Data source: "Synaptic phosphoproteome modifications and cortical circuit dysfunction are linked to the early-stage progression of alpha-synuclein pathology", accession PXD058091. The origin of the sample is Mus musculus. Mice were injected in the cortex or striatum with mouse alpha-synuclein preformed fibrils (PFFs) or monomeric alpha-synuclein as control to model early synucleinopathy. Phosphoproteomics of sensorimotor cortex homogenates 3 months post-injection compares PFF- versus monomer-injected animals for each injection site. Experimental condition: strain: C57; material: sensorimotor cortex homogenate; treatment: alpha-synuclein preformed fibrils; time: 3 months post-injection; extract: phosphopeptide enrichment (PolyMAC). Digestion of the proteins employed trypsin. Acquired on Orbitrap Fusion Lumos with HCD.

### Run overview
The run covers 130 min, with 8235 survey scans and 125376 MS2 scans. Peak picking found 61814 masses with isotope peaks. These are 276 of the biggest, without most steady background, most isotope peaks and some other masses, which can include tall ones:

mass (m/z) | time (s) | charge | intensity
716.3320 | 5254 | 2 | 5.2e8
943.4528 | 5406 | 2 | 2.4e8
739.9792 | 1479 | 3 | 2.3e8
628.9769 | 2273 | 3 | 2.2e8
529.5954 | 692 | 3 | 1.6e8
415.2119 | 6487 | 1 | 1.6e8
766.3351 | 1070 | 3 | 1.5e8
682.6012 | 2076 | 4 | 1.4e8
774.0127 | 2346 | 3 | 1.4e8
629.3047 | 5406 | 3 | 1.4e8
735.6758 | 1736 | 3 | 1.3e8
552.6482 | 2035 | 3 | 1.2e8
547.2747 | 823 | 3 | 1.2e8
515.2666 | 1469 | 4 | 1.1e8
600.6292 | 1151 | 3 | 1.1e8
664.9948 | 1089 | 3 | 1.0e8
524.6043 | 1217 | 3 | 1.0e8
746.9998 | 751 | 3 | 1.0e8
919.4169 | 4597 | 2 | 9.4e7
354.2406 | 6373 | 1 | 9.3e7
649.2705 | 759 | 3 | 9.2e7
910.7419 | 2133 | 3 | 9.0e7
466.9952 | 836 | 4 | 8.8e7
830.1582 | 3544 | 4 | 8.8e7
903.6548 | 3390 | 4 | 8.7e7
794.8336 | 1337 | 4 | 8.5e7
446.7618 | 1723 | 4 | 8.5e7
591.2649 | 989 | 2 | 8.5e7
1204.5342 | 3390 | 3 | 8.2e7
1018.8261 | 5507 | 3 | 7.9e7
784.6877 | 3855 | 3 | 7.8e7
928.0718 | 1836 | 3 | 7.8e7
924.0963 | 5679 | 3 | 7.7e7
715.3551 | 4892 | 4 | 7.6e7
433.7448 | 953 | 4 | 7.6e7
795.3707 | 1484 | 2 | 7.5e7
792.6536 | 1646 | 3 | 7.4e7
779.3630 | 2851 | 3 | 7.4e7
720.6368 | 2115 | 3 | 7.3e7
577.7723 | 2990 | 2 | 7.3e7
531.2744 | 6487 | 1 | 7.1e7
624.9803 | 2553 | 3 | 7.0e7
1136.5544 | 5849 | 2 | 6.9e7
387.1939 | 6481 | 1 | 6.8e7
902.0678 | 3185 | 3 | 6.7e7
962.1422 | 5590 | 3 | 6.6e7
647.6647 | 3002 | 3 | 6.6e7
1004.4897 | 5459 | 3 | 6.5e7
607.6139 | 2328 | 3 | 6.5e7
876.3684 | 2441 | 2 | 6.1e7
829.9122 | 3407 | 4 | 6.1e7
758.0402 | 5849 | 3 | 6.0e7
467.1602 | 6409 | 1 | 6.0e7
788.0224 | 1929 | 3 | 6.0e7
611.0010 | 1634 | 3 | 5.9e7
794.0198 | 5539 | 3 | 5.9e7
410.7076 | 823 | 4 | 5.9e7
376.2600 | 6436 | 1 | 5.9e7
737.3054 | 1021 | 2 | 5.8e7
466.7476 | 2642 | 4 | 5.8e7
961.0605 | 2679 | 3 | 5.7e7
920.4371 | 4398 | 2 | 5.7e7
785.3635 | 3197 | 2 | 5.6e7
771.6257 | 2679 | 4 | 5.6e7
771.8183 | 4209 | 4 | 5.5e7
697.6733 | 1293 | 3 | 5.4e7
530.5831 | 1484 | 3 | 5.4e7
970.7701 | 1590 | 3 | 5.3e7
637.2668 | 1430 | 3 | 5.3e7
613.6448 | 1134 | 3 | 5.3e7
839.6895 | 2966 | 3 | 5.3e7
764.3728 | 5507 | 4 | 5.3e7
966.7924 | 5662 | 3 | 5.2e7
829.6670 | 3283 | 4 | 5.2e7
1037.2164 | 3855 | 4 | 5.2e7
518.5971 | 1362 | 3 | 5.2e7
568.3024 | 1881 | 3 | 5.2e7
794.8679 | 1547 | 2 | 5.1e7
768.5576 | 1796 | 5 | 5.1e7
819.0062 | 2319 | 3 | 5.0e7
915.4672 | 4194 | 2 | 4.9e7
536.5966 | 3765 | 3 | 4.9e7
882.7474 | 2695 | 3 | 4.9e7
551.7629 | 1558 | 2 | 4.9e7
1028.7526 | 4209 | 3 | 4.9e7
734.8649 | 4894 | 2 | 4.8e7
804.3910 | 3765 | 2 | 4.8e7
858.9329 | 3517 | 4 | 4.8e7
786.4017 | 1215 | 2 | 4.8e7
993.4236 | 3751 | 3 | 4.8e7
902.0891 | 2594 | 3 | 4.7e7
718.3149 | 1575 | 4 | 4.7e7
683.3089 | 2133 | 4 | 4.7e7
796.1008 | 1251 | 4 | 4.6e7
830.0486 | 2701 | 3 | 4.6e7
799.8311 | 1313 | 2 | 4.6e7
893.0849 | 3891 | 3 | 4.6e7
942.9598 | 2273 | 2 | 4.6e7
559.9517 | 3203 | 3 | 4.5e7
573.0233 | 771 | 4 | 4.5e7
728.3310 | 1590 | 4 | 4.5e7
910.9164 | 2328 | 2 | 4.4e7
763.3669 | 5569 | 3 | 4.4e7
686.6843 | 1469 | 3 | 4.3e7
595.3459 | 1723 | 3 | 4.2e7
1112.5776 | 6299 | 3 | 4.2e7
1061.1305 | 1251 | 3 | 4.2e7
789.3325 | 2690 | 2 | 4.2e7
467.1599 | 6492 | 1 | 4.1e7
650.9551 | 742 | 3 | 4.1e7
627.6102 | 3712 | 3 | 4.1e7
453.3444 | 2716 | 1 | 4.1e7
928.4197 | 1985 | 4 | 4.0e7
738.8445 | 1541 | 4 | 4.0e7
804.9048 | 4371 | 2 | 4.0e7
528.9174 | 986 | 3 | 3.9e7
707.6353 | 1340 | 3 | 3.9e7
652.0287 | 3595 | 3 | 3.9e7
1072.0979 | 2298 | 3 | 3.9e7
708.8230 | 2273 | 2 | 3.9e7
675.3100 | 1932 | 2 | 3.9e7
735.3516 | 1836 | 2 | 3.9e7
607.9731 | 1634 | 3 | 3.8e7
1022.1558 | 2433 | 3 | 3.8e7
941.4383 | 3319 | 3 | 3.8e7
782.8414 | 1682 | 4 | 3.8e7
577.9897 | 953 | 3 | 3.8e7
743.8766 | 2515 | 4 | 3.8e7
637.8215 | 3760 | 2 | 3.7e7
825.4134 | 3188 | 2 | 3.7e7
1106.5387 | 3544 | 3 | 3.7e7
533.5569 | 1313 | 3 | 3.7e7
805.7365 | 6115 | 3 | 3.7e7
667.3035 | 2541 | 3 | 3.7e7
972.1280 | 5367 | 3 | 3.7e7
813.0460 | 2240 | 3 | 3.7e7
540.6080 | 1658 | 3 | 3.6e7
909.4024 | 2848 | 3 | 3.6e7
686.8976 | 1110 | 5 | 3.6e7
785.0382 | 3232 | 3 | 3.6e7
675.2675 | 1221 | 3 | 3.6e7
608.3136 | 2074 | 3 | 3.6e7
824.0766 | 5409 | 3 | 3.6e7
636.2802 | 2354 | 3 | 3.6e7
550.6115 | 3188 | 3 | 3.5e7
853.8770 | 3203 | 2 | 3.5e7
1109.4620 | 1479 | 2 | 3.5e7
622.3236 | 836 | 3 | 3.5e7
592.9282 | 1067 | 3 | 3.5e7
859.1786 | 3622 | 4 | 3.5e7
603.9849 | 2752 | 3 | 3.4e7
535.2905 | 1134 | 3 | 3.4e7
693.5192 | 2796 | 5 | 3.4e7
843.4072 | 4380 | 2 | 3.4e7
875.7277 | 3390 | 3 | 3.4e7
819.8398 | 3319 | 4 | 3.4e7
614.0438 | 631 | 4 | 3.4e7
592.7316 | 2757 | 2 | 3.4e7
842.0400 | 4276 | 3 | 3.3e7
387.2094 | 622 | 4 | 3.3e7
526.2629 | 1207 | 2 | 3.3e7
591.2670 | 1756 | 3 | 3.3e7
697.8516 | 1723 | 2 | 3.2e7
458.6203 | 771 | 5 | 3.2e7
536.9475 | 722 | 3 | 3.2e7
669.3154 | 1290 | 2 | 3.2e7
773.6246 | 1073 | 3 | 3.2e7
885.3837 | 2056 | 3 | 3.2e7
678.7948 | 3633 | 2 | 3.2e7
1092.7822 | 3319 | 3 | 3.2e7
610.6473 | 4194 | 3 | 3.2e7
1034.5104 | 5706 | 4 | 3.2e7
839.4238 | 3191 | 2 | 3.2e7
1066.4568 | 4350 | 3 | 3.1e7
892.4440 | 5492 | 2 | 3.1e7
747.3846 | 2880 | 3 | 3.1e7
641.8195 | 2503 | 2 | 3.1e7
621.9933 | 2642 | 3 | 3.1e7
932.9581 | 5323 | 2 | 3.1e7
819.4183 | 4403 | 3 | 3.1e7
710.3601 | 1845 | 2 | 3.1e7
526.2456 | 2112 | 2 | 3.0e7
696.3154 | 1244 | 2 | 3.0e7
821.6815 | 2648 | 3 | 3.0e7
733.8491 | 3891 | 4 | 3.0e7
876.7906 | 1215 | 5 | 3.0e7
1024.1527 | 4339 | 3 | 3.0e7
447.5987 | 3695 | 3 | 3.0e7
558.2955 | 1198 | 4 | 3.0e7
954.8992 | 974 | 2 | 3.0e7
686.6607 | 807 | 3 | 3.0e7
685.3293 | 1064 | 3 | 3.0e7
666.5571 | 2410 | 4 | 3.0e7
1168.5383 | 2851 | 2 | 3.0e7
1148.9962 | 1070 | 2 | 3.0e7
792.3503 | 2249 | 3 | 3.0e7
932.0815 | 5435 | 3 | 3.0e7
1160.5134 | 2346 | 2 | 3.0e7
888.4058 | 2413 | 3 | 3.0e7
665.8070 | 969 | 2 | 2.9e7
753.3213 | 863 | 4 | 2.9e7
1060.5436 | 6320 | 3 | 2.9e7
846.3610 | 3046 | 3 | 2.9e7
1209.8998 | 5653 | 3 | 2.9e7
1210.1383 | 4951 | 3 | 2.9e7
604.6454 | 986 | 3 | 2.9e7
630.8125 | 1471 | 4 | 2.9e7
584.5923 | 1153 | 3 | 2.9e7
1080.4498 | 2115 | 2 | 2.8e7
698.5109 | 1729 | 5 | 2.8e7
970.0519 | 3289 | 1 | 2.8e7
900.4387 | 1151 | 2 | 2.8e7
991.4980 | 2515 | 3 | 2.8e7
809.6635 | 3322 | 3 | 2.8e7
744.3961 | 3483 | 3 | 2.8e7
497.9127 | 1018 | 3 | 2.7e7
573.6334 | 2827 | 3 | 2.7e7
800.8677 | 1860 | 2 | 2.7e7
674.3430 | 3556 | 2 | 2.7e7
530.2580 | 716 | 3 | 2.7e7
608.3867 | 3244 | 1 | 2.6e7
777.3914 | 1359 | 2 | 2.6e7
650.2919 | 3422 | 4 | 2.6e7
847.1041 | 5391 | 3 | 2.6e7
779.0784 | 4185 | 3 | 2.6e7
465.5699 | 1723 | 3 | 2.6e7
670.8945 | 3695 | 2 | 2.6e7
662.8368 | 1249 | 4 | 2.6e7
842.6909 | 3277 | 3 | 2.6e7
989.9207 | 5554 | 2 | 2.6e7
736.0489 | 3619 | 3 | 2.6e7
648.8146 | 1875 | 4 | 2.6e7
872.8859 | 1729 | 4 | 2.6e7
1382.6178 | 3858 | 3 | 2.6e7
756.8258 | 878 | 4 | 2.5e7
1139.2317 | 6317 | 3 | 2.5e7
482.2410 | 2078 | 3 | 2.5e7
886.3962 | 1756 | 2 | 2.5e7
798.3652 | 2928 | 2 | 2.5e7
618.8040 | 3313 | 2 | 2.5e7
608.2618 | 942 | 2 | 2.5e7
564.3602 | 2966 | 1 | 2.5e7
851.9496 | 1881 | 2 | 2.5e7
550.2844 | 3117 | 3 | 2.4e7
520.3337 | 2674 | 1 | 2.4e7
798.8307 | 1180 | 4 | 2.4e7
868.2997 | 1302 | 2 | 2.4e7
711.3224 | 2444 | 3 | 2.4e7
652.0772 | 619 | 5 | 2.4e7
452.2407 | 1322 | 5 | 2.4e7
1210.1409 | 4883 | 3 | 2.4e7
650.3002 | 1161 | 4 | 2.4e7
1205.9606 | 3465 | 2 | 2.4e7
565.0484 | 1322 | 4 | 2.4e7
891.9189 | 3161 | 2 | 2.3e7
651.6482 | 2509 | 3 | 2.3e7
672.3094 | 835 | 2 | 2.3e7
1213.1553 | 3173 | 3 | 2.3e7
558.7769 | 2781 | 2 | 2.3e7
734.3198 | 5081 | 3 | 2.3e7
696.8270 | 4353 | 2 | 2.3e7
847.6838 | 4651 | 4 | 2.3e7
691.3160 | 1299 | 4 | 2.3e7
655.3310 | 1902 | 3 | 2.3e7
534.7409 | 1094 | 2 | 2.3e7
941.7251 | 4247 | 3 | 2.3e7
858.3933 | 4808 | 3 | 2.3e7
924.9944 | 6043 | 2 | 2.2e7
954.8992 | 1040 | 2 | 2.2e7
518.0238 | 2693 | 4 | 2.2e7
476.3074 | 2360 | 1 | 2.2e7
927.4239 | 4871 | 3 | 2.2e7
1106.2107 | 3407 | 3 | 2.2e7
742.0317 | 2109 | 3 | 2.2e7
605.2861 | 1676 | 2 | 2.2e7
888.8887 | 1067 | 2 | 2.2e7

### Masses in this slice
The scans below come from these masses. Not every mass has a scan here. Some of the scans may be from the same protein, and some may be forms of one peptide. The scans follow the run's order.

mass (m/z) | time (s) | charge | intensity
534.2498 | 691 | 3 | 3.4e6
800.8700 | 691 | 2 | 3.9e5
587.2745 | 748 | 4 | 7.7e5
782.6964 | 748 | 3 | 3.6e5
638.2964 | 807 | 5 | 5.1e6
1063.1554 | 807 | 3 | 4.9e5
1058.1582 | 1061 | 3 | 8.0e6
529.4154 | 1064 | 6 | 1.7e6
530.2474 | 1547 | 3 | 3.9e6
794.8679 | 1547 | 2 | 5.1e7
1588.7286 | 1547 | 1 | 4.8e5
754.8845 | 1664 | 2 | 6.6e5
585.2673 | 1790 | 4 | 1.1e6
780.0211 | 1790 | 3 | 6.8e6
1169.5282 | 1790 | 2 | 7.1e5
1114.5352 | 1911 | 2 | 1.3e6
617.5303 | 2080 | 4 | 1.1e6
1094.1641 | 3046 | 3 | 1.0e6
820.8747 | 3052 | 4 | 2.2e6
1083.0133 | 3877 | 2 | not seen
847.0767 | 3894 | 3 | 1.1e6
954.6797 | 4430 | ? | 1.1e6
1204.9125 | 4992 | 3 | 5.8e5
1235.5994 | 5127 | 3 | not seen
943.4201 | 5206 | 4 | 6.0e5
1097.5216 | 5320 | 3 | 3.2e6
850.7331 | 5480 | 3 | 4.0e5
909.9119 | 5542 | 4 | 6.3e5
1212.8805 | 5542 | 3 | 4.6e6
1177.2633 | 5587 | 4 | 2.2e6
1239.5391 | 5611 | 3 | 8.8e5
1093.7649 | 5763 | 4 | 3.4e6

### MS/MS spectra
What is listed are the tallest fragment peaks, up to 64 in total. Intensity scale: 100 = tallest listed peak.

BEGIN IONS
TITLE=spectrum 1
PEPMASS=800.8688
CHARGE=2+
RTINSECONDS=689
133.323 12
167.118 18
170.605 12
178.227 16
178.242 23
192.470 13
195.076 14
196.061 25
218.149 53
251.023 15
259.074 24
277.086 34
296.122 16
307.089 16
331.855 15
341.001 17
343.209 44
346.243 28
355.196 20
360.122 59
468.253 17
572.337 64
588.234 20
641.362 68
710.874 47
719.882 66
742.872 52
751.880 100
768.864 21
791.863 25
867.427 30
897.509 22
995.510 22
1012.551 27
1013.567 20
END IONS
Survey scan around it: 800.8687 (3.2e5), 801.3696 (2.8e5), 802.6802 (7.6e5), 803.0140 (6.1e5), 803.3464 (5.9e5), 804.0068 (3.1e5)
Interpretation: EM(ox)TLDQKS(ph)PEKAK
Conf.: 0.99
Source protein: Microtubule-associated protein 1A (Map1a, Q9QYR6)
Peak annotations:
ion	m/z
p-H3PO4++	751.88
y6-H3PO4	641.36
y5	572.34
b3-H2O	360.12
y2	218.15
b2	277.09
y7	867.43
y3	346.24
y9-H3PO4	1012.55
p-H2O++	791.86
b2-H2O	259.07
y8-H3PO4	897.51
p-CH4SO++	768.86
int. PEK	355.20
b5-H2O	588.23

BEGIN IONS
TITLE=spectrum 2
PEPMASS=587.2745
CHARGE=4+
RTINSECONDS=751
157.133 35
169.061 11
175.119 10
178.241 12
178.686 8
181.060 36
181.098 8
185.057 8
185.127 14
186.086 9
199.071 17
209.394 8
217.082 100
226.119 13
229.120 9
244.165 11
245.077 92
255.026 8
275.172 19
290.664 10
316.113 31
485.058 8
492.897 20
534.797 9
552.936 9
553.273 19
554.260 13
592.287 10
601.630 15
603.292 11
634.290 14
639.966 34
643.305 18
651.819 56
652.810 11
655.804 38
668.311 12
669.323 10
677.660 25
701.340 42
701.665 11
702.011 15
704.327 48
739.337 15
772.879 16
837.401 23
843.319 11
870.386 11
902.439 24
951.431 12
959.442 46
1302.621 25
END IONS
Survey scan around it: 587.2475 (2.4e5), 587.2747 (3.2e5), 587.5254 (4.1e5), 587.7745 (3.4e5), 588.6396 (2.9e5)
Interpretation: DEALDEENKPGGQQDKTSEQK
Conf.: 0.99
Source protein: Microtubule-associated protein 1A (Map1a, Q9QYR6)
Peak annotations:
ion	m/z
a2	217.08
b2	245.08
y12++	651.82
y17++	959.44
y19+++	701.34
int. AL-CO	157.13
y17+++	639.97
b3	316.11
y18+++	677.66
y12	1302.62
y15++	837.40
y2	275.17
y12-NH3++	643.31
y14++	772.88
y16+++	601.63
int. AL	185.13
y11++	603.29
y5	592.29
int. LD	229.12
int. GQ	186.09

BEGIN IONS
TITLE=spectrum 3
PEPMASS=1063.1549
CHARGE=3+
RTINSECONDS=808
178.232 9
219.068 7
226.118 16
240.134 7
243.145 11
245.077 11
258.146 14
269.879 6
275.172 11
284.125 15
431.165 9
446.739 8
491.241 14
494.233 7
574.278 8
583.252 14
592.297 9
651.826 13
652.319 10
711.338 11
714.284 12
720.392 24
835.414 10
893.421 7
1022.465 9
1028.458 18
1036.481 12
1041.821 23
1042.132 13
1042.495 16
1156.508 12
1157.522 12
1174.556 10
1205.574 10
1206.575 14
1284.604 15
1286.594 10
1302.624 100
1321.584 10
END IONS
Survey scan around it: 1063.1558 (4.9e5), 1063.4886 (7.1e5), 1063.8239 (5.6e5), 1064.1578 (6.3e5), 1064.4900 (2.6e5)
Against scan 2, the neutral mass is about 841.37 Da heavier. The peaks in common include that scan's y2, y5, y12 and y12++.
Interpretation: DSVM(ox)HQKDEALDEENKPGGQQDKTSEQK
Conf.: 0.90
Source protein: Microtubule-associated protein 1A (Map1a, Q9QYR6)
Peak annotations:
ion	m/z
y12	1302.62
y6	720.39
p-CH4SO+++	1041.82
y19-H2O++	1042.50
y12-H2O	1284.60
b3-H2O	284.13
b11-CH4SO	1206.58
y4	491.24
y2-NH3	258.15
y12++	651.83
b6	714.28
y2	275.17
int. DE	245.08
int. NK	243.15
y11	1205.57
y7	835.41
b4-H2O	431.17
y5	592.30
y5-H2O	574.28
y16-NH3++	893.42

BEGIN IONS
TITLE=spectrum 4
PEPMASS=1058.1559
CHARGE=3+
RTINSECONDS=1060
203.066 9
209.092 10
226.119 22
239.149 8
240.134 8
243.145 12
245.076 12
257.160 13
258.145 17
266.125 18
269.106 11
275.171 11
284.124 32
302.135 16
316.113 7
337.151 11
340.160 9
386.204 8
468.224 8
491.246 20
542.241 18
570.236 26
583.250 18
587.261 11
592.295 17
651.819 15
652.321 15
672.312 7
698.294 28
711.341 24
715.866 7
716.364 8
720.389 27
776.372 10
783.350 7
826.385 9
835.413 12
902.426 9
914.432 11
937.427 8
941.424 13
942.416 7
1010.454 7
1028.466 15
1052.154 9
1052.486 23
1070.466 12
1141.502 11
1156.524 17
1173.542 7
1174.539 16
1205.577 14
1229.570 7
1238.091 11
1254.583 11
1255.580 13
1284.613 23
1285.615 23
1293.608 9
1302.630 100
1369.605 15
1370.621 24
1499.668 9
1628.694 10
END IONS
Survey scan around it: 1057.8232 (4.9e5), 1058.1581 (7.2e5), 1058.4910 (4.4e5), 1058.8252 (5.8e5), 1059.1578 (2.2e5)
Interpretation: DSVMHQKDEALDEENKPGGQQDKTSEQK with an M+1 precursor
Conf.: 0.70
Other possibilities: DSVMHQKDEALDEEN(deam)KPGGQQDKTSEQK, probability 0.20
Source protein: Microtubule-associated protein 1A (Map1a, Q9QYR6)
Peak annotations for the first candidate:
ion	m/z
y12	1302.63
b3-H2O	284.12
b6	698.29
y6	720.39
b5	570.24
p-NH3+++ 13C	1052.49
y12-NH3	1285.62
y12-H2O	1284.61
y4	491.25
int. PGGQQD	583.25
a5	542.24
int. HQ	266.13
y5	592.30
y2-NH3	258.15
b3	302.14
y12++ 13C	652.32
y12++	651.82
b12	1369.61
y11	1205.58
b11 13C	1255.58
b8	941.42
y2-H2O	257.16
int. NK	243.15
b9	1070.47
int. DE	245.08
y7	835.41
b10	1141.50
b11	1254.58
int. MH	269.11
y2	275.17
b7	826.39
int. PGGQ	340.16
p-NH3+++	1052.15
b2	203.07
int. PGGQQ	468.22
y13++ 13C	716.36
y3-H2O	386.20
y13++	715.87
int. DEA	316.11
y21++	1173.54

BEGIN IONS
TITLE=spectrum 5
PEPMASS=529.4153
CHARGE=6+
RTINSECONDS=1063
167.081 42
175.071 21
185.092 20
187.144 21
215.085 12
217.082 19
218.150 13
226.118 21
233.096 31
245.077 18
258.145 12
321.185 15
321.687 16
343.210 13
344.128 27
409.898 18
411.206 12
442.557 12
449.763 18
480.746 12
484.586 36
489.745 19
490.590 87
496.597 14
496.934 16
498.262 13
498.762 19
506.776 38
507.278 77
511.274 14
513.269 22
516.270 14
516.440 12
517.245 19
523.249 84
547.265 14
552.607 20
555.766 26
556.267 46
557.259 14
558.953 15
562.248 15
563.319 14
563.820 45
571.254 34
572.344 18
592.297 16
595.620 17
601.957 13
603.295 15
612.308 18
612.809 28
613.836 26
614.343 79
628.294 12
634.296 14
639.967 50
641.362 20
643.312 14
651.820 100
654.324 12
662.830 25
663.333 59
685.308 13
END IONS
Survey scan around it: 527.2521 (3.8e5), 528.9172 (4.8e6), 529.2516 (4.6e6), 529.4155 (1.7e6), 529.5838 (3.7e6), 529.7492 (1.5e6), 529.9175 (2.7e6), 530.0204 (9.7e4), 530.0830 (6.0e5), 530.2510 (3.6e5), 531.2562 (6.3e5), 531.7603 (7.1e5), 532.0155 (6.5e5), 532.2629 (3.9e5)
Relative to scan 2, this peptide measures about 825.38 Da heavier. Recurring here: scan 2's y5, y11++, y12++ and y17+++.
Interpretation: DSVMHQKDEALDEENKPGGQQDKTSEQK
Conf.: 0.60
Source protein: Microtubule-associated protein 1A (Map1a, Q9QYR6), if the peptide is right
Peak annotations:
ion	m/z
y12++	651.82
y17+++	639.97
b10++	571.25
a2	175.07
y5	592.30
b10-H2O++	562.25
y11++	603.30
y12-NH3++	643.31
b12++	685.31
y2-NH3	258.15

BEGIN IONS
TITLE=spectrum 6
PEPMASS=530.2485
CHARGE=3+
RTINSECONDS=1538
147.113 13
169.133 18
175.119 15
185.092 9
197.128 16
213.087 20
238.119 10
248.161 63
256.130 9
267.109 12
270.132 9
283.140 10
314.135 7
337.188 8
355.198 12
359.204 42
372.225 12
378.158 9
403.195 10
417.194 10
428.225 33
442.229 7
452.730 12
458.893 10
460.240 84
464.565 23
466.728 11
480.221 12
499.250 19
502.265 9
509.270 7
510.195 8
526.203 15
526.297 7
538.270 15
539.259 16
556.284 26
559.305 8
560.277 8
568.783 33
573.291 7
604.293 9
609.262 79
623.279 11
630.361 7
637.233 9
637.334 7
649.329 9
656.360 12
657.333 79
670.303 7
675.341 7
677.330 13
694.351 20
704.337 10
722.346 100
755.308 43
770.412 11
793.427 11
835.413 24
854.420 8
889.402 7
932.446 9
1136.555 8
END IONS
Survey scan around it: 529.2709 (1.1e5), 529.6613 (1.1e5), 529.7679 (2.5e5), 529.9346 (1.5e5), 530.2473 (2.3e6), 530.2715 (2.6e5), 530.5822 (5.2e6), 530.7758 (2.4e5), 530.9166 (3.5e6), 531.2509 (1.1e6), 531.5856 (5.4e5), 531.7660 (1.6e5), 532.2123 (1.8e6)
Interpretation: VPSAPGQES(ph)PVPDTK
Conf.: 0.99
Source protein: Microtubule-associated protein 1A (Map1a, Q9QYR6)
Peak annotations:
ion	m/z
y4	460.24
y11-NH3++	609.26
y2	248.16
y11-H3PO4++	568.78
a2	169.13
b2	197.13
y1	147.11
y6	656.36
b4	355.20
int. PSA-H2O	238.12
int. PGQ	283.14
int. PSA	256.13
b10-H3PO4	932.45
y5	559.31
y8-H3PO4	854.42
b4-H2O	337.19
y11-H3PO4	1136.56
y4-H2O	442.23
b7	637.33
int. PDT	314.14
b6	509.27

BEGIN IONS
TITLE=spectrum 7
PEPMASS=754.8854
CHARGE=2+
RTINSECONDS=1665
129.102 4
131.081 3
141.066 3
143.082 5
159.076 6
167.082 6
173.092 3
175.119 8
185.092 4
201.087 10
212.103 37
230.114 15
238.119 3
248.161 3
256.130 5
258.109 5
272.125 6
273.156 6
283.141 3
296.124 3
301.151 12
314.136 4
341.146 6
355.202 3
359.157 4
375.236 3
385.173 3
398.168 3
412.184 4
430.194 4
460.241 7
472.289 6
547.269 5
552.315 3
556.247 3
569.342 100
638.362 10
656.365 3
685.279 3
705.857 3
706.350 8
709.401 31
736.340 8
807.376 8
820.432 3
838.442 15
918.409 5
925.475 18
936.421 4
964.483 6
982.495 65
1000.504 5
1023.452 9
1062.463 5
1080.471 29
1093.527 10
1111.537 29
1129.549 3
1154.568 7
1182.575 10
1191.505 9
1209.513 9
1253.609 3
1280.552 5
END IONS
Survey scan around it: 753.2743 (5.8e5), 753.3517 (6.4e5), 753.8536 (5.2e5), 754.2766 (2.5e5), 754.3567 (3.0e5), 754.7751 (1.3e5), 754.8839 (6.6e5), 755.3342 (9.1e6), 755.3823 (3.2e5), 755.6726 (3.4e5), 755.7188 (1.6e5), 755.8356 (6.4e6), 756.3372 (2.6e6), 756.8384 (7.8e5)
Compared with scan 6, this peptide measures about 79.97 Da lighter. Shared peaks include scan 6's b4, y2, y4 and y6.
Interpretation: VPSAPGQESPVPDTK
Conf.: 0.60
Other possibilities: ASPEGPPEAERRGR, probability 0.05
Source protein: Microtubule-associated protein 1A (Map1a, Q9QYR6), if the peptide is right
Peak annotations for the first candidate:
ion	m/z
y9-H2O	982.50
y6-H2O	638.36
y4	460.24
y11	1154.57
y9	1000.50
y1-H2O	129.10
b4	355.20
y2	248.16
b12-NH3	1129.55
y6	656.37

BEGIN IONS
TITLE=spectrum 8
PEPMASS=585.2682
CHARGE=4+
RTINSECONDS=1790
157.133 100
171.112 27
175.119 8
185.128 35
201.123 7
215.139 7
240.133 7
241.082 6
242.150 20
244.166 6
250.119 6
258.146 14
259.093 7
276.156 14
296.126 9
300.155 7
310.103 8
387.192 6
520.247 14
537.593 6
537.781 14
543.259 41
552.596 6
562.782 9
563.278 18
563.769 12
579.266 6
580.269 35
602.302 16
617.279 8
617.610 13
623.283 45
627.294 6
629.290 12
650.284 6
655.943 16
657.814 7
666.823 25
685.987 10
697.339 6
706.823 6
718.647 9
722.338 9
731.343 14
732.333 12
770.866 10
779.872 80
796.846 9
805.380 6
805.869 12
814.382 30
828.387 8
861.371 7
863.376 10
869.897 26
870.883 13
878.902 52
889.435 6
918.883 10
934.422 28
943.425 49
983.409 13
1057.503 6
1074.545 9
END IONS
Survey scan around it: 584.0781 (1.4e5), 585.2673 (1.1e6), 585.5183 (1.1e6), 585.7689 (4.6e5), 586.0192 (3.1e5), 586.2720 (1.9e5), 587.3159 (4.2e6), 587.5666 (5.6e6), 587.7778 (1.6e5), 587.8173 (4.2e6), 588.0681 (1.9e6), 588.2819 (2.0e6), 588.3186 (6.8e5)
Interpretation: ALGLEES(ph)PEEEGKAREQEEK
Conf.: 0.99
Source protein: Microtubule-associated protein 1A (Map1a, Q9QYR6)
Peak annotations:
ion	m/z
a2	157.13
y13++	779.87
y15-H3PO4++	878.90
y16-H3PO4++	943.43
b2	185.13
y14-H3PO4++	814.38
int. LG	171.11
y11++	666.82
b3	242.15
y10++	602.30
y9++	537.78
y2	276.16
y12++	731.34
y13+++	520.25
y2-H2O	258.15
y16-H2O++	983.41
y15-H2O++	918.88
y13-H2O++	770.87
y14++	863.38
y12-H2O++	722.34
y18+++	718.65
y9	1074.55
int. GLE	300.16
y11-H2O++	657.81
int. EE	259.09
y3-H2O	387.19
y7	889.44
int. EE-H2O	241.08

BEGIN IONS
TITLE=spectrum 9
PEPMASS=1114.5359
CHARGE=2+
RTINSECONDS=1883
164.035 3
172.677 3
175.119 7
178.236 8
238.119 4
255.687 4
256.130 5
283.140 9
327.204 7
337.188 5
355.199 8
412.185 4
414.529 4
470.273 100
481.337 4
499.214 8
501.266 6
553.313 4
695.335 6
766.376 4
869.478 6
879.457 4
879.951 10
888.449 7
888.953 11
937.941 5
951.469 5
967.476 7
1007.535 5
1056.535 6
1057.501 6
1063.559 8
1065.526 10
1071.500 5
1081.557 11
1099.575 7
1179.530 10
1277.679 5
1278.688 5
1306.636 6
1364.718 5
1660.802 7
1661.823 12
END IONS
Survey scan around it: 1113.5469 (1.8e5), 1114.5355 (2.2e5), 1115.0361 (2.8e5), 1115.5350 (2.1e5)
Interpretation: VPSAPGQESPVPDTKST(ph)PPTR
Conf.: 0.80
Other possibilities: VPSAPGQESPVPDTKS(ph)TPPTR, probability 0.05
Source protein: Microtubule-associated protein 1A (Map1a, Q9QYR6)
Peak annotations for the first candidate:
ion	m/z
y4	470.27
y17-H3PO4++ 13C	888.95
y10-H3PO4	1081.56
y10	1179.53
int. PGQ	283.14
int. PGQES	499.21
b4	355.20
y17-H3PO4++	888.45
a4	327.20
y1	175.12
y8-H3PO4	869.48
y12-H3PO4 13C	1278.69
y12-H3PO4	1277.68
y13-H3PO4	1364.72
int. PSA	256.13
b4-H2O	337.19
int. PGQE	412.19
b8	766.38
int. PSA-H2O	238.12
y5-H3PO4	553.31

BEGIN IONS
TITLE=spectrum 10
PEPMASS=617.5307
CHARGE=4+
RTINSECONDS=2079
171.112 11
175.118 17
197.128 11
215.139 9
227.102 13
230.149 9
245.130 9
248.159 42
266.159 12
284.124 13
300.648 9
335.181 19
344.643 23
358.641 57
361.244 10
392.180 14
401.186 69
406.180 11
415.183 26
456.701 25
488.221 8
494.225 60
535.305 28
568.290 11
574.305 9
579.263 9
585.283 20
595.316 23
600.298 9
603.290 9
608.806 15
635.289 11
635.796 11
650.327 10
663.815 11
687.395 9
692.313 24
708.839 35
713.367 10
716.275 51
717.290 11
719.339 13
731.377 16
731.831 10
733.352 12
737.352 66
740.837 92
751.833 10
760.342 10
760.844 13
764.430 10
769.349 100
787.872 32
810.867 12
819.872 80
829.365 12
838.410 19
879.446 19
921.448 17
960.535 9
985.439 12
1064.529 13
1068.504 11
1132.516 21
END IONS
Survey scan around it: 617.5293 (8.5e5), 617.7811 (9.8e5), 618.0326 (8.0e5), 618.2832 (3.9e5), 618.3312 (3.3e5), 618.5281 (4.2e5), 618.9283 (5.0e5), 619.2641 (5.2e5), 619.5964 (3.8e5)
Interpretation: KHS(ph)PGEITGPGGHFM(ox)TSDSSLTK
Conf.: 0.99
Source protein: Microtubule-associated protein 1A (Map1a, Q9QYR6)
Peak annotations:
ion	m/z
y15++	769.35
y14++	740.84
y16++	819.87
y15-CH4SO++	737.35
b9++	494.23
b6++	358.64
b6	716.28
y2	248.16
y14-CH4SO++	708.84
y16-CH4SO++	787.87
y5	535.31
b7++	415.18
b8-H2O++	456.70
y13++	692.31
y10	1132.52
y8	838.41
b3-H3PO4	335.18
y9-CH4SO	921.45
b7-H3PO4	731.38
int. PGE	284.12
y15-NH3++	760.84
y16-H2O++	810.87
b2	266.16
y9	985.44
b7	829.37
y11++ 13C	635.80
y11++	635.29
int. IT-H2O	197.13
b7-H2O++	406.18
y14-H2O++	731.83
y15-H2O++	760.34
y3	361.24
y6	650.33
int. IT	215.14
y2-H2O	230.15
b5-H3PO4++	245.13
y11-CH4SO++	603.29

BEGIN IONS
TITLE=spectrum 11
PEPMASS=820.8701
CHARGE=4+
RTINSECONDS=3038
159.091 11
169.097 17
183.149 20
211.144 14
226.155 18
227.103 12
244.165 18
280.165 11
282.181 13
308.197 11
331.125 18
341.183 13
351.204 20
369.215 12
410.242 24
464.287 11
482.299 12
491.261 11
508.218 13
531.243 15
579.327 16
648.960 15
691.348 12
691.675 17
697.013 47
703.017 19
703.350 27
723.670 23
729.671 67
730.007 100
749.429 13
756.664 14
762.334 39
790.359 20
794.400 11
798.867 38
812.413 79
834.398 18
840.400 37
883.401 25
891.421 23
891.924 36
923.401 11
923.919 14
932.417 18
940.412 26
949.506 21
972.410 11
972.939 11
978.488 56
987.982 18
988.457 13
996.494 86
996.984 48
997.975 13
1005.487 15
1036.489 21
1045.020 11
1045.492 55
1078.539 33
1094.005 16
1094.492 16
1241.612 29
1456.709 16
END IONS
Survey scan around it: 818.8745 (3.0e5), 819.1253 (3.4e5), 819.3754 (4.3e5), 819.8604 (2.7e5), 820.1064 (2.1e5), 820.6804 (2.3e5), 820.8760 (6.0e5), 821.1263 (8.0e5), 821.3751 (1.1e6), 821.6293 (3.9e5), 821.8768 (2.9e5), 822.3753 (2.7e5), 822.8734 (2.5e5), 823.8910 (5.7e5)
Interpretation: APISLSQDPSPPLNGSTTS(ph)C(cam)GPDRRTPS(ph)PK
Conf.: 0.25
Other possibilities: APISLSQDPSPPLNGS(ph)TTSC(cam)GPDRRTPS(ph)PK, probability 0.25; APISLSQDPSPPLNGST(ph)TSC(cam)GPDRRTPS(ph)PK, probability 0.15; APISLSQDPSPPLNGSTT(ph)SC(cam)GPDRRTPS(ph)PK, probability 0.15
Source protein: Microtubule-associated protein 1A (Map1a, Q9QYR6), if the peptide is right
Peak annotations for the first candidate:
ion	m/z
b10	996.49
b8	812.41
b10-H2O	978.49
y19-H3PO4++	1045.49
y20+++	762.33
y17-H3PO4++	940.41
y16-H3PO4++	883.40
y4-H3PO4	410.24
b25+++	891.42
y8	1036.49
b4-H2O	351.20
y2-H2O	226.16
y2	244.17
int. SQD	331.13
b2	169.10
y20-H3PO4++	1094.01
y4	508.22
b3	282.18
b4	369.22
b5	482.30
b5-H2O	464.29
b8-H2O	794.40
int. PPL	308.20

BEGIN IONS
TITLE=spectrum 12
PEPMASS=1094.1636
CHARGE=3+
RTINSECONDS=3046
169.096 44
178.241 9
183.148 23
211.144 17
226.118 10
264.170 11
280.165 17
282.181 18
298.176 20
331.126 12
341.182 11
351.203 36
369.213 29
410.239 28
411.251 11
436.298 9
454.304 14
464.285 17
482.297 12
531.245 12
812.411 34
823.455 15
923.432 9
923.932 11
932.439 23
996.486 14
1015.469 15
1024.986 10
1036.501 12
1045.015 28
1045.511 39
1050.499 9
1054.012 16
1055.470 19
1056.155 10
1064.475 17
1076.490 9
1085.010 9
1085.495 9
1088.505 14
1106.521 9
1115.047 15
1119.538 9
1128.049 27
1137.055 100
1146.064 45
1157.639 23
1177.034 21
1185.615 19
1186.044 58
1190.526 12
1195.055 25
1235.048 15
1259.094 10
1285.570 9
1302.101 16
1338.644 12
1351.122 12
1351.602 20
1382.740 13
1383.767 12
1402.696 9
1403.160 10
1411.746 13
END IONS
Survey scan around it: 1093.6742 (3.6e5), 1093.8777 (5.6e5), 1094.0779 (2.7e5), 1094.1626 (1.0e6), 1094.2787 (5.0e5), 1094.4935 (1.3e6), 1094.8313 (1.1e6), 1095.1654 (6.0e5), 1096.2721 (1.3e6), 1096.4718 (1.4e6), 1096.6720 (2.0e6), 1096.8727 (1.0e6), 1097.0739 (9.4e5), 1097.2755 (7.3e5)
Interpretation: APISLSQDPS(ph)PPLNGSTTSC(cam)GPDRRTPS(ph)PK
Conf.: 0.45
Other possibilities: APISLSQDPSPPLNGSTTSC(cam)GPDRRT(ph)PS(ph)PK, probability 0.10; APISLSQDPS(ph)PPLNGSTTSC(cam)GPDRRT(ph)PSPK, probability 0.10
Source protein: Microtubule-associated protein 1A (Map1a, Q9QYR6), if the peptide is right
Peak annotations for the first candidate:
ion	m/z
y22-H3PO4++	1186.04
b2	169.10
b4-H2O	351.20
b8	812.41
b4	369.21
y4-H3PO4	410.24
int. PIS	298.18
b3	282.18
b5-H2O	464.29
int. PIS-H2O	280.17
y20-H3PO4++	1054.01
y22++	1235.05
a5	454.30
p-NH3+++	1088.51
y25-H3PO4++	1351.12
y8	1036.50
b5	482.30
int. SQD	331.13
b3-H2O	264.17

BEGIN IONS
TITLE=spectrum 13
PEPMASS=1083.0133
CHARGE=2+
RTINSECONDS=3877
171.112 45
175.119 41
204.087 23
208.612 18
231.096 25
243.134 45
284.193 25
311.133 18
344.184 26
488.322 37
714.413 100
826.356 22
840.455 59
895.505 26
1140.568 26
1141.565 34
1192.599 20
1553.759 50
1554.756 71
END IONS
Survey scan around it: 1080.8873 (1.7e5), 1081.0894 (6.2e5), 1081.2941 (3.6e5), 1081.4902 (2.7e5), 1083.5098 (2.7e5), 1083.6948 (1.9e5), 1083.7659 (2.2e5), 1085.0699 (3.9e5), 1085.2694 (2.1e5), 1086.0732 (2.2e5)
Interpretation: AVLETPSTQGQDGS(ph)PESLIR
Conf.: 0.90
Source protein: Cullin-9 (Cul9, Q80TT8)
Peak annotations:
ion	m/z
y6	714.41
y15-H3PO4 13C	1554.76
y8-H3PO4	840.46
y15-H3PO4	1553.76
int. LE	243.13
b2	171.11
y1	175.12
y4	488.32
y11-H3PO4 13C	1141.57
y11-H3PO4	1140.57
int. ET	231.10
b3	284.19
y15++	826.36

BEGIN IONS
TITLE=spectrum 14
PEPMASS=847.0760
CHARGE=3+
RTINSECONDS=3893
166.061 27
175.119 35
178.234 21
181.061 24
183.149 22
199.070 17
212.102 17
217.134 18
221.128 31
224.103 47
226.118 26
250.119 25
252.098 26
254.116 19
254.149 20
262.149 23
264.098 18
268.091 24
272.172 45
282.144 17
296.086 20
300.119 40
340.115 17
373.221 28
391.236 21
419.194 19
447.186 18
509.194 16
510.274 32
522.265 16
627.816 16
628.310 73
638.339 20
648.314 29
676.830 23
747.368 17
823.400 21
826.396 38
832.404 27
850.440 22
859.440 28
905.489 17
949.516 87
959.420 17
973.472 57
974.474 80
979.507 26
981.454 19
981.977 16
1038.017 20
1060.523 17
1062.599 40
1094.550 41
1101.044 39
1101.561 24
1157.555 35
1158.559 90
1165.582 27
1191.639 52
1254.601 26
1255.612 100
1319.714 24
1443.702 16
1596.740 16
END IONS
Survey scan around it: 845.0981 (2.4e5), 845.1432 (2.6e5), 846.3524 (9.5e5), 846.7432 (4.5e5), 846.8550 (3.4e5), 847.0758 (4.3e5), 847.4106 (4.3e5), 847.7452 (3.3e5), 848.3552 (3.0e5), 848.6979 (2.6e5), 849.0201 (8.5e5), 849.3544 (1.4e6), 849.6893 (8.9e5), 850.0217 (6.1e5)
Interpretation: ESTFLDEGPN(deam)EQEITPLQHTPR
Conf.: 0.75
Other possibilities: ESTFLDEGPNEQEITPLQHTPR with an M+1 precursor, probability 0.10
Source protein: Microtubule-associated protein 1A (Map1a, Q9QYR6)
Peak annotations for the first candidate:
ion	m/z
y8	949.52
y10	1191.64
y2	272.17
y9	1062.60
b3-H2O	300.12
y1	175.12
y4	510.27
y3	373.22
y15++	859.44
y11	1319.71
y15-H2O++	850.44
y18++	1038.02
y5	638.34
y17++	981.45
b4-H2O	447.19
b2-H2O	199.07

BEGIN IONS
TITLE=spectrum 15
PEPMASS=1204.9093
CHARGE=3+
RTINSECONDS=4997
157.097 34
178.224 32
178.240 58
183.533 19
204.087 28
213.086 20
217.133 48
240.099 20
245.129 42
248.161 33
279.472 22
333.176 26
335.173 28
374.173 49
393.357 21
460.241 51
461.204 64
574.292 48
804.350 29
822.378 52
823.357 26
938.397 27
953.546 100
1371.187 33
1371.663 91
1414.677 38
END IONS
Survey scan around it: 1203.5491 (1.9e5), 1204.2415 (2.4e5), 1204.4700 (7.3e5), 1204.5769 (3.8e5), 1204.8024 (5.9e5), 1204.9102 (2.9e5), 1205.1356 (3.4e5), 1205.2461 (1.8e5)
Interpretation: SPFEIISPPASPPEMTGQRVPSAPGQES(ph)PVPDTK with an M+2 precursor
Conf.: 0.40
Other possibilities: SPFEIISPPASPPEMTGQ(deam)RVPSAPGQES(ph)PVPDTK with an M+1 precursor, probability 0.05
Source protein: Microtubule-associated protein 1A (Map1a, Q9QYR6), if the peptide is right
Peak annotations for the first candidate:
ion	m/z
b4	461.20
y4	460.24
int. PFE	374.17
b5	574.29
a2	157.10
y2	248.16
y7	823.36

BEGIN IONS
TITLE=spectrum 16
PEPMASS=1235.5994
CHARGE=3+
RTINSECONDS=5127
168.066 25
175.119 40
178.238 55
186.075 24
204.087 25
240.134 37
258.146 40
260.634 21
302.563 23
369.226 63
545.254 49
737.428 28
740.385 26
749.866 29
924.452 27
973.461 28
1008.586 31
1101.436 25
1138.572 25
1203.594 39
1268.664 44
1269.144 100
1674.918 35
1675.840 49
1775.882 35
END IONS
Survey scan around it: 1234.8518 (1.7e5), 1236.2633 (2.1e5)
Interpretation: SAEKELSSAVS(ph)PPNLHSDTPTFSYASLAGPTIPPR
Conf.: 0.35
Other possibilities: SAEKELSS(ph)AVSPPNLHSDTPTFSYASLAGPTIPPR, probability 0.10; SAEKELS(ph)SAVSPPNLHSDTPTFSYASLAGPTIPPR, probability 0.05
Source protein: Microtubule-associated protein 1A (Map1a, Q9QYR6), if the peptide is right
Peak annotations for the first candidate:
ion	m/z
y3	369.23
b5	545.25
y24++	1268.66
y1	175.12
int. SAV	258.15
int. SAV-H2O	240.13
y16	1674.92
y10	1008.59
y7	737.43

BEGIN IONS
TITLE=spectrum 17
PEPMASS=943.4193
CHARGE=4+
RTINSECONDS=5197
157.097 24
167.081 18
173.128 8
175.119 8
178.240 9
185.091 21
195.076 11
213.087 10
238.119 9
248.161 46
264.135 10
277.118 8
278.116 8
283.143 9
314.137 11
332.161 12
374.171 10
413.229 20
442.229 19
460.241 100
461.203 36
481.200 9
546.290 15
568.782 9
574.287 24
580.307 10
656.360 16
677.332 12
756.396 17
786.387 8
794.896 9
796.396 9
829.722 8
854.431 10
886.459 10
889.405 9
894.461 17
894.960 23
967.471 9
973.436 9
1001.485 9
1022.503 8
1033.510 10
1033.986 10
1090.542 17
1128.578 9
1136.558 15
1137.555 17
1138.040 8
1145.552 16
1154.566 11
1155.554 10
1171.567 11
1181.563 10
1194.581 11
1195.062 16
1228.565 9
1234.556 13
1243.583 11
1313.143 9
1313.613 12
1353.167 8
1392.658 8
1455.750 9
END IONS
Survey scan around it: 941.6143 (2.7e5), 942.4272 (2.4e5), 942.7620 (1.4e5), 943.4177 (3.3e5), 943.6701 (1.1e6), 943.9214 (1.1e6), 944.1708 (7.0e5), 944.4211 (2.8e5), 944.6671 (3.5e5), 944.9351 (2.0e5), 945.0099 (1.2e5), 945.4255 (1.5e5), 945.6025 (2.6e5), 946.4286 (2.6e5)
Against scan 6, this peptide measures about 2181.92 Da heavier. The peaks in common include scan 6's y2, y4 and y6.
Interpretation: SPFEIIS(ph)PPAS(ph)PPEMTGQRVPSAPGQES(ph)PVPDTK
Conf.: 0.75
Source protein: Microtubule-associated protein 1A (Map1a, Q9QYR6), if the peptide is right
Peak annotations:
ion	m/z
y4	460.24
y2	248.16
b4	461.20
a2	157.10
b5	574.29
b2	185.09
y4-H2O	442.23
b2-H2O	167.08
b7-H3PO4	756.40
y11-H3PO4 13C	1137.56
y6	656.36
y22-H3PO4++	1145.55
a5	546.29
y11-H3PO4	1136.56
b3	332.16
int. PDT	314.14
y8-H3PO4	854.43
int. PFE	374.17
int. PD	213.09
y11-H3PO4++	568.78
int. FE	277.12

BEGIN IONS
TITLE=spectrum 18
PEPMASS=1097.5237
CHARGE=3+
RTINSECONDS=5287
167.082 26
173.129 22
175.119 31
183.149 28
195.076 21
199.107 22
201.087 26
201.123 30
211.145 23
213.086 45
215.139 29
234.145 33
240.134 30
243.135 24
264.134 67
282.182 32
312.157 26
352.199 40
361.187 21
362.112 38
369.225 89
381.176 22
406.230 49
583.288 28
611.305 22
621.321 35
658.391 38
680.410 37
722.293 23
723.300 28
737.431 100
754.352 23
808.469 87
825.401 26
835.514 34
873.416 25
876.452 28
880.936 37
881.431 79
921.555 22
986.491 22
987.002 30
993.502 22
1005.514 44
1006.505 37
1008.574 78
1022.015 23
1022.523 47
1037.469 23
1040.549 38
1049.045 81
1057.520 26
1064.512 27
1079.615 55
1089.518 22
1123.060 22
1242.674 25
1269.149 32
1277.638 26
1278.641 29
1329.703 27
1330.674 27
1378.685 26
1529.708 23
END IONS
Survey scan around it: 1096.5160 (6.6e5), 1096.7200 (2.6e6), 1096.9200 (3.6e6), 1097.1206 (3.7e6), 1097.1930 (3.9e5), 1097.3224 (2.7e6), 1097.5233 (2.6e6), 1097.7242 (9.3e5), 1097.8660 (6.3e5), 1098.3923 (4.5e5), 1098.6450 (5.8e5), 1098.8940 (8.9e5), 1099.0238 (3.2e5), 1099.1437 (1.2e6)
Interpretation: ELSS(ph)AVSPPN(deam)LHSDTPTFSYASLAGPTIPPR
Conf.: 0.60
Other possibilities: ELSSAVS(ph)PPNLHSDTPTFSYASLAGPTIPPR with an M+1 precursor, probability 0.20
Source protein: Microtubule-associated protein 1A (Map1a, Q9QYR6), if the peptide is right
Peak annotations for the first candidate:
ion	m/z
y7	737.43
y3	369.23
y8	808.47
y10	1008.57
y11	1079.62
y3-NH3	352.20
y6	680.41
y24++	1269.15
y1	175.12
a2	215.14
y13	1329.70
b3-H2O	312.16
y12	1242.67
b2	243.14
y9	921.56

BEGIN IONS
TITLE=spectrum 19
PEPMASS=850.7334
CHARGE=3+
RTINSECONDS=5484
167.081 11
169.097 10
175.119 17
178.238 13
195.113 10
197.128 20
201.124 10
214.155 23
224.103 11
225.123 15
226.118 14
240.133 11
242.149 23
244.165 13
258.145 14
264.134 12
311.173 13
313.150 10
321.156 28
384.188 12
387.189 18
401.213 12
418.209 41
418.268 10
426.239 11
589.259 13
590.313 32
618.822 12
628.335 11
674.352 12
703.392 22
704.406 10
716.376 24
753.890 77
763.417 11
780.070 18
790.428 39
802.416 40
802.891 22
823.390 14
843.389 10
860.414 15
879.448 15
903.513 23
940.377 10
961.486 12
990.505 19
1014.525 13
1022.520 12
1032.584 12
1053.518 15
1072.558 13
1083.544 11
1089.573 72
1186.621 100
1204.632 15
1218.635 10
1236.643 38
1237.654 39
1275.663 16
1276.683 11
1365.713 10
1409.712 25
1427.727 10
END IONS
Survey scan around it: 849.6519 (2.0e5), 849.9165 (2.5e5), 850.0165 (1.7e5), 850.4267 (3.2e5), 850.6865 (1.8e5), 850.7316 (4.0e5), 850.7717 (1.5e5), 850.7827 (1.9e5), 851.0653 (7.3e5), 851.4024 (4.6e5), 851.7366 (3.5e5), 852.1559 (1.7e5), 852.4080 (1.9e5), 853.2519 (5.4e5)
Interpretation: QLS(ph)PES(ph)LGTLQFGELSLGKEEK
Conf.: 0.65
Other possibilities: QLS(ph)PESLGT(ph)LQFGELSLGKEEK, probability 0.20
Source protein: Microtubule-associated protein 1A (Map1a, Q9QYR6)
Peak annotations for the first candidate:
ion	m/z
y10	1089.57
y7	790.43
y11 13C	1237.65
y11	1236.64
y5	590.31
y8	903.51
b2	242.15
a2	214.16
y6	703.39
y3-H2O	387.19
b2-NH3	225.12
y2-H2O	258.15
b3-H3PO4	311.17
y10-NH3	1072.56
y11++	618.82
y11-H2O	1218.64

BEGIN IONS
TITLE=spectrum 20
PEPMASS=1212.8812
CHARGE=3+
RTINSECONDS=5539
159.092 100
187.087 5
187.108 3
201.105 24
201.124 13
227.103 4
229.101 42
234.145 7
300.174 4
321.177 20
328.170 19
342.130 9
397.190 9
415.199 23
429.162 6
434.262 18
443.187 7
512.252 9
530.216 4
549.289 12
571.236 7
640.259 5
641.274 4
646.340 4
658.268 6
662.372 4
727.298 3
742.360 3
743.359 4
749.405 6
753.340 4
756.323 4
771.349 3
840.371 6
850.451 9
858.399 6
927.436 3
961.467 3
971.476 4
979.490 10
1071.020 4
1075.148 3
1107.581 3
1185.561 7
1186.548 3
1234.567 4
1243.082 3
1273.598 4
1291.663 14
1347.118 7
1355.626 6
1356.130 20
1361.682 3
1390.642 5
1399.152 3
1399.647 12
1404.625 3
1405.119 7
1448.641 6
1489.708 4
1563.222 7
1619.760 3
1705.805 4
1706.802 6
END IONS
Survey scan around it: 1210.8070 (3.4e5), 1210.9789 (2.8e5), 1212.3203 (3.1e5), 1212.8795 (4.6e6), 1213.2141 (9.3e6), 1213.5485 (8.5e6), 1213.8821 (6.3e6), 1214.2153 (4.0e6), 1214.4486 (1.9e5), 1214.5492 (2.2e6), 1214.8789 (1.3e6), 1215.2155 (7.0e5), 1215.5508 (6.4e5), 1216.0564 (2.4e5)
Interpretation: DLWPMVSPEDTQSLSFSEES(ph)PSKETSLDISSK
Conf.: 0.30
Other possibilities: DLWPMVSPEDTQSLSFS(ph)EESPSKETSLDISSK, probability 0.20; DLWPMVSPEDTQS(ph)LSFSEESPSKETSLDISSK, probability 0.20; DLWPMVSPEDTQSLS(ph)FSEESPSKETSLDISSK, probability 0.15
Source protein: Microtubule-associated protein 1A (Map1a, Q9QYR6)
Peak annotations for the first candidate:
ion	m/z
imm(W)	159.09
int. PM	229.10
int. PM-CO	201.11
b3	415.20
y3	321.18
int. PMV	328.17
y4	434.26
y12	1291.66
a2	201.12
y5	549.29
y9	979.49
int. PED	342.13
b3-H2O	397.19
b4	512.25
y8	850.45
y25++ 13C	1405.12
y2	234.15
int. PEDTQ	571.24
int. PEDTQS	658.27
y7	749.41
int. SPED	429.16
y16-H3PO4 13C	1706.80
y25-H3PO4++	1355.63
int. PE	227.10
y6	662.37
y16-H3PO4	1705.81
y12++	646.34
y25++	1404.63
int. VS	187.11
y10	1107.58
b6	742.36
y26-H3PO4++	1399.15

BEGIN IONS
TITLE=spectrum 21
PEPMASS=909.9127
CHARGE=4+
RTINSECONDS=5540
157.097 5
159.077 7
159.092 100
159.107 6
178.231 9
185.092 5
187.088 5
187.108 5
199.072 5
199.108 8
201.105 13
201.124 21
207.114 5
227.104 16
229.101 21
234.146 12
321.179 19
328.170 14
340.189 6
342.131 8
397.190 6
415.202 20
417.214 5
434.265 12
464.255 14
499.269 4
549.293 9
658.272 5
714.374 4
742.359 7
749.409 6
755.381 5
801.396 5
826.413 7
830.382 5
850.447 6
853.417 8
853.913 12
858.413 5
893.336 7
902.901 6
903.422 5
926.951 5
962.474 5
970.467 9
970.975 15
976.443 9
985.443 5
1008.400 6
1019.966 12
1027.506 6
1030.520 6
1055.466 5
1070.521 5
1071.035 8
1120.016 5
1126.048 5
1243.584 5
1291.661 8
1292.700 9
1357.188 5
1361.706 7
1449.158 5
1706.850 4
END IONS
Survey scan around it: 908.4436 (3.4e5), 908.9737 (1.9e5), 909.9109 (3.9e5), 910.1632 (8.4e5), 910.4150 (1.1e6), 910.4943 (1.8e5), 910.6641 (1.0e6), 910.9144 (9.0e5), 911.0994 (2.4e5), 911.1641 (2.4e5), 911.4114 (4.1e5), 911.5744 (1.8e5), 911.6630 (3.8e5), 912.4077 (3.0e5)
Interpretation: DLWPMVSPEDTQSLSFSEES(ph)PSKETSLDISSK
Conf.: 0.60
Other possibilities: DLWPMVSPEDTQSLSFS(ph)EESPSKETSLDISSK, probability 0.25
Source protein: Microtubule-associated protein 1A (Map1a, Q9QYR6)
Peak annotations for the first candidate:
ion	m/z
imm(W)	159.09
int. PM	229.10
a2	201.12
b3	415.20
y3	321.18
int. PE	227.10
y18-H3PO4++ 13C	970.98
int. PMV	328.17
int. PM-CO	201.11
y16-H3PO4++ 13C	853.91
y2	234.15
y4	434.27
y18-H3PO4++	970.47
y5	549.29
y16-H3PO4++	853.42
int. PED	342.13
y12	1291.66
int. PE-CO	199.11
b6	742.36
b3-H2O	397.19
y8	850.45
y7	749.41
int. SP-CO	157.10
y9-NH3	962.47
int. SP	185.09
int. PEDTQS	658.27
y20-H3PO4++	1070.52
int. VS	187.11
y17-H3PO4++	926.95
y8-NH3++	417.21

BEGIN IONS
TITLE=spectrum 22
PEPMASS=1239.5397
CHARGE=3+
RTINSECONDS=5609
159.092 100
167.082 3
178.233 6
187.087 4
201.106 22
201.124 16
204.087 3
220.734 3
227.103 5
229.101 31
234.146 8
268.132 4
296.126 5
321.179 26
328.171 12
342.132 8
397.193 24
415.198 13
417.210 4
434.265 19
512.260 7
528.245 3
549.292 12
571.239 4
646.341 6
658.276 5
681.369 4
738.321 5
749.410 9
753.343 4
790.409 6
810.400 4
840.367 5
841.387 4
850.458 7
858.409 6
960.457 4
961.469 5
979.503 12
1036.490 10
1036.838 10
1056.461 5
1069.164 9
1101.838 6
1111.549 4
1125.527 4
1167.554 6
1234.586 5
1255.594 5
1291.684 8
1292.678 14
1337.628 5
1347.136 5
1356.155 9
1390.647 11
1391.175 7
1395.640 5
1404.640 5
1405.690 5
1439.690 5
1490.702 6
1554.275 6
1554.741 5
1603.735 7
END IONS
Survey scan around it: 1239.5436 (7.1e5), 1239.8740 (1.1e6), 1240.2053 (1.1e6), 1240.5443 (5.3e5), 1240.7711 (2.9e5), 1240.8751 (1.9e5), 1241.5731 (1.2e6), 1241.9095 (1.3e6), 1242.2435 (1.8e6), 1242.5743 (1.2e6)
Interpretation: DLWPMVS(ph)PEDTQSLSFSEES(ph)PSKETSLDISSK
Conf.: 0.35
Other possibilities: DLWPMVS(ph)PEDTQSLSFS(ph)EESPSKETSLDISSK, probability 0.10; DLWPMVS(ph)PEDTQSLS(ph)FSEESPSKETSLDISSK, probability 0.10; DLWPMVS(ph)PEDTQS(ph)LSFSEESPSKETSLDISSK, probability 0.05
Source protein: Microtubule-associated protein 1A (Map1a, Q9QYR6), if the peptide is right
Peak annotations for the first candidate:
ion	m/z
imm(W)	159.09
int. PM	229.10
y3	321.18
b3-H2O	397.19
int. PM-CO	201.11
y4	434.27
a2	201.12
b3	415.20
y9	979.50
int. PMV	328.17
y5	549.29
y7	749.41
int. PED	342.13
y2	234.15
y12	1291.68
y8	850.46
b4	512.26
y12++	646.34
y25++	1404.64
int. PE	227.10
int. PEDTQS	658.28
int. PEDTQ	571.24

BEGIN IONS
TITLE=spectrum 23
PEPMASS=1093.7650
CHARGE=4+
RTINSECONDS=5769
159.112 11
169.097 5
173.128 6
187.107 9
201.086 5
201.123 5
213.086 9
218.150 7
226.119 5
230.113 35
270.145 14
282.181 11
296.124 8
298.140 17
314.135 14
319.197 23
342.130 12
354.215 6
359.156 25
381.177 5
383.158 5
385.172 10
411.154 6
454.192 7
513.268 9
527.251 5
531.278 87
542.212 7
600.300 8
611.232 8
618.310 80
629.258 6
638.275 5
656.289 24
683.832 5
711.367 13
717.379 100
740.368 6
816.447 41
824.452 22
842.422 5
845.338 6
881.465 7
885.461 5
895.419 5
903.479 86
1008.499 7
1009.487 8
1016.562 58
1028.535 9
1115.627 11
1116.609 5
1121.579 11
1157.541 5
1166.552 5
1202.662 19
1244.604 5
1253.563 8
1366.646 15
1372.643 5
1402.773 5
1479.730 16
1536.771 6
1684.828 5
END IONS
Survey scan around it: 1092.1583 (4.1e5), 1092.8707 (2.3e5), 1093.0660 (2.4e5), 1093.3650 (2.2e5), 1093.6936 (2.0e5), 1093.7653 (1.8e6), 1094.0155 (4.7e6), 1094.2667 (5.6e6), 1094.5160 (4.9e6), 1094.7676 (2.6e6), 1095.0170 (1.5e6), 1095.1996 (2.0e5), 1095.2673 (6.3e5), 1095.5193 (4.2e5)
Interpretation: TQEPAEPQKDELLGFTDQSFS(ph)PEDAESLSVLSVVSPDTAK
Conf.: 0.65
Other possibilities: TQEPAEPQKDELLGFTDQS(ph)FSPEDAESLSVLSVVSPDTAK, probability 0.20; TQEPAEPQKDELLGFT(ph)DQSFSPEDAESLSVLSVVSPDTAK, probability 0.10
Source protein: Microtubule-associated protein 1A (Map1a, Q9QYR6)
Peak annotations for the first candidate:
ion	m/z
y7	717.38
y5	531.28
y9	903.48
y6	618.31
y10	1016.56
y8	816.45
b2	230.11
b3	359.16
b6	656.29
y3	319.20
y12	1202.66
int. EPA	298.14
b13	1479.73
b12	1366.65
int. PDT	314.14
int. PQKDEL	711.37
b3-NH3	342.13
int. SV-CO	159.11
y11	1115.63
int. PDTA	385.17
b2-NH3	213.09
int. SV	187.11
y5-H2O	513.27
int. PDT-H2O	296.12
b11	1253.56
b9	1009.49
y6-H2O	600.30
y2	218.15
int. PEDAE	542.21
int. PQK	354.22
b13++	740.37
b14	1536.77
b5	527.25
int. PQ	226.12
b15++	842.42
y14	1402.77
y2-NH3	201.12
b12++	683.83
int. AE	201.09
int. PA	169.10
y9-H2O	885.46
b6-H2O	638.28

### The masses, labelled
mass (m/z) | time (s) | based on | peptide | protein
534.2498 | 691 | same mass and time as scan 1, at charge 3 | EM(ox)TLDQKS(ph)PEKAK | Map1a
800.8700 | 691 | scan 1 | EM(ox)TLDQKS(ph)PEKAK | Map1a
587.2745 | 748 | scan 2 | DEALDEENKPGGQQDKTSEQK | Map1a
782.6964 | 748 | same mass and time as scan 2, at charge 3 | DEALDEENKPGGQQDKTSEQK | Map1a
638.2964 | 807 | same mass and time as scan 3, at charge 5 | DSVM(ox)HQKDEALDEENKPGGQQDKTSEQK | Map1a
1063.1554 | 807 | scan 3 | DSVM(ox)HQKDEALDEENKPGGQQDKTSEQK | Map1a
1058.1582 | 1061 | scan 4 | DSVMHQKDEALDEENKPGGQQDKTSEQK with an M+1 precursor (uncertain) | Map1a
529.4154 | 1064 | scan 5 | DSVMHQKDEALDEENKPGGQQDKTSEQK (uncertain) | Map1a, if the peptide is right
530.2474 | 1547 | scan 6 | VPSAPGQES(ph)PVPDTK | Map1a
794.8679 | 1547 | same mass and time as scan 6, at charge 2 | VPSAPGQES(ph)PVPDTK | Map1a
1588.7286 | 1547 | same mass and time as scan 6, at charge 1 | VPSAPGQES(ph)PVPDTK | Map1a
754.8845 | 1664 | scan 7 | VPSAPGQESPVPDTK (uncertain) | Map1a, if the peptide is right
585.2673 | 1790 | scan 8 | ALGLEES(ph)PEEEGKAREQEEK | Map1a
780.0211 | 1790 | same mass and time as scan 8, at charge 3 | ALGLEES(ph)PEEEGKAREQEEK | Map1a
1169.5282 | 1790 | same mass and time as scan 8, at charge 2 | ALGLEES(ph)PEEEGKAREQEEK | Map1a
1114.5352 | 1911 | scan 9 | VPSAPGQESPVPDTKST(ph)PPTR (site uncertain) | Map1a
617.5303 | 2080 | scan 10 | KHS(ph)PGEITGPGGHFM(ox)TSDSSLTK | Map1a
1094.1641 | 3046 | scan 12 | APISLSQDPS(ph)PPLNGSTTSC(cam)GPDRRTPS(ph)PK (only a guess) | Map1a, if the peptide is right
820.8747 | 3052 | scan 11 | APISLSQDPSPPLNGSTTS(ph)C(cam)GPDRRTPS(ph)PK (only a guess) | Map1a, if the peptide is right
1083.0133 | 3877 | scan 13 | AVLETPSTQGQDGS(ph)PESLIR | Cul9
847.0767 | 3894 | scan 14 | ESTFLDEGPN(deam)EQEITPLQHTPR (uncertain) | Map1a
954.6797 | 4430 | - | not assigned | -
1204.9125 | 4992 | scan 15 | SPFEIISPPASPPEMTGQRVPSAPGQES(ph)PVPDTK with an M+2 precursor (only a guess) | Map1a, if the peptide is right
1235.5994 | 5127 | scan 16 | SAEKELSSAVS(ph)PPNLHSDTPTFSYASLAGPTIPPR (only a guess) | Map1a, if the peptide is right
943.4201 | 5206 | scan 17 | SPFEIIS(ph)PPAS(ph)PPEMTGQRVPSAPGQES(ph)PVPDTK (uncertain) | Map1a, if the peptide is right
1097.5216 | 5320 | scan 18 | ELSS(ph)AVSPPN(deam)LHSDTPTFSYASLAGPTIPPR (uncertain) | Map1a, if the peptide is right
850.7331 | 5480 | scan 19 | QLS(ph)PES(ph)LGTLQFGELSLGKEEK (site uncertain) | Map1a
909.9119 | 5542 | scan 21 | DLWPMVSPEDTQSLSFSEES(ph)PSKETSLDISSK (site uncertain) | Map1a
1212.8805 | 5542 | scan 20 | DLWPMVSPEDTQSLSFSEES(ph)PSKETSLDISSK (site uncertain) | Map1a
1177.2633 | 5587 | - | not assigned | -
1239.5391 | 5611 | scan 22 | DLWPMVS(ph)PEDTQSLSFSEES(ph)PSKETSLDISSK (only a guess) | Map1a, if the peptide is right
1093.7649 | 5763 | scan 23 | TQEPAEPQKDELLGFTDQSFS(ph)PEDAESLSVLSVVSPDTAK (site uncertain) | Map1a

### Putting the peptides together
- Scans 1, 2, 3, 4, 6, 8, 9, 10, 14, 19, 20, 21 and 23: 11 peptides of Microtubule-associated protein 1A (Map1a, Q9QYR6). These scans cover residues 1113-1152, 1171-1224, 1287-1309, 1369-1396, 1573-1585, 1600-1619, 1698-1719 and 1781-1801 of its 2776 residues. Scans 5, 7, 11, 12, 15, 16, 17, 18 and 22 may belong here too.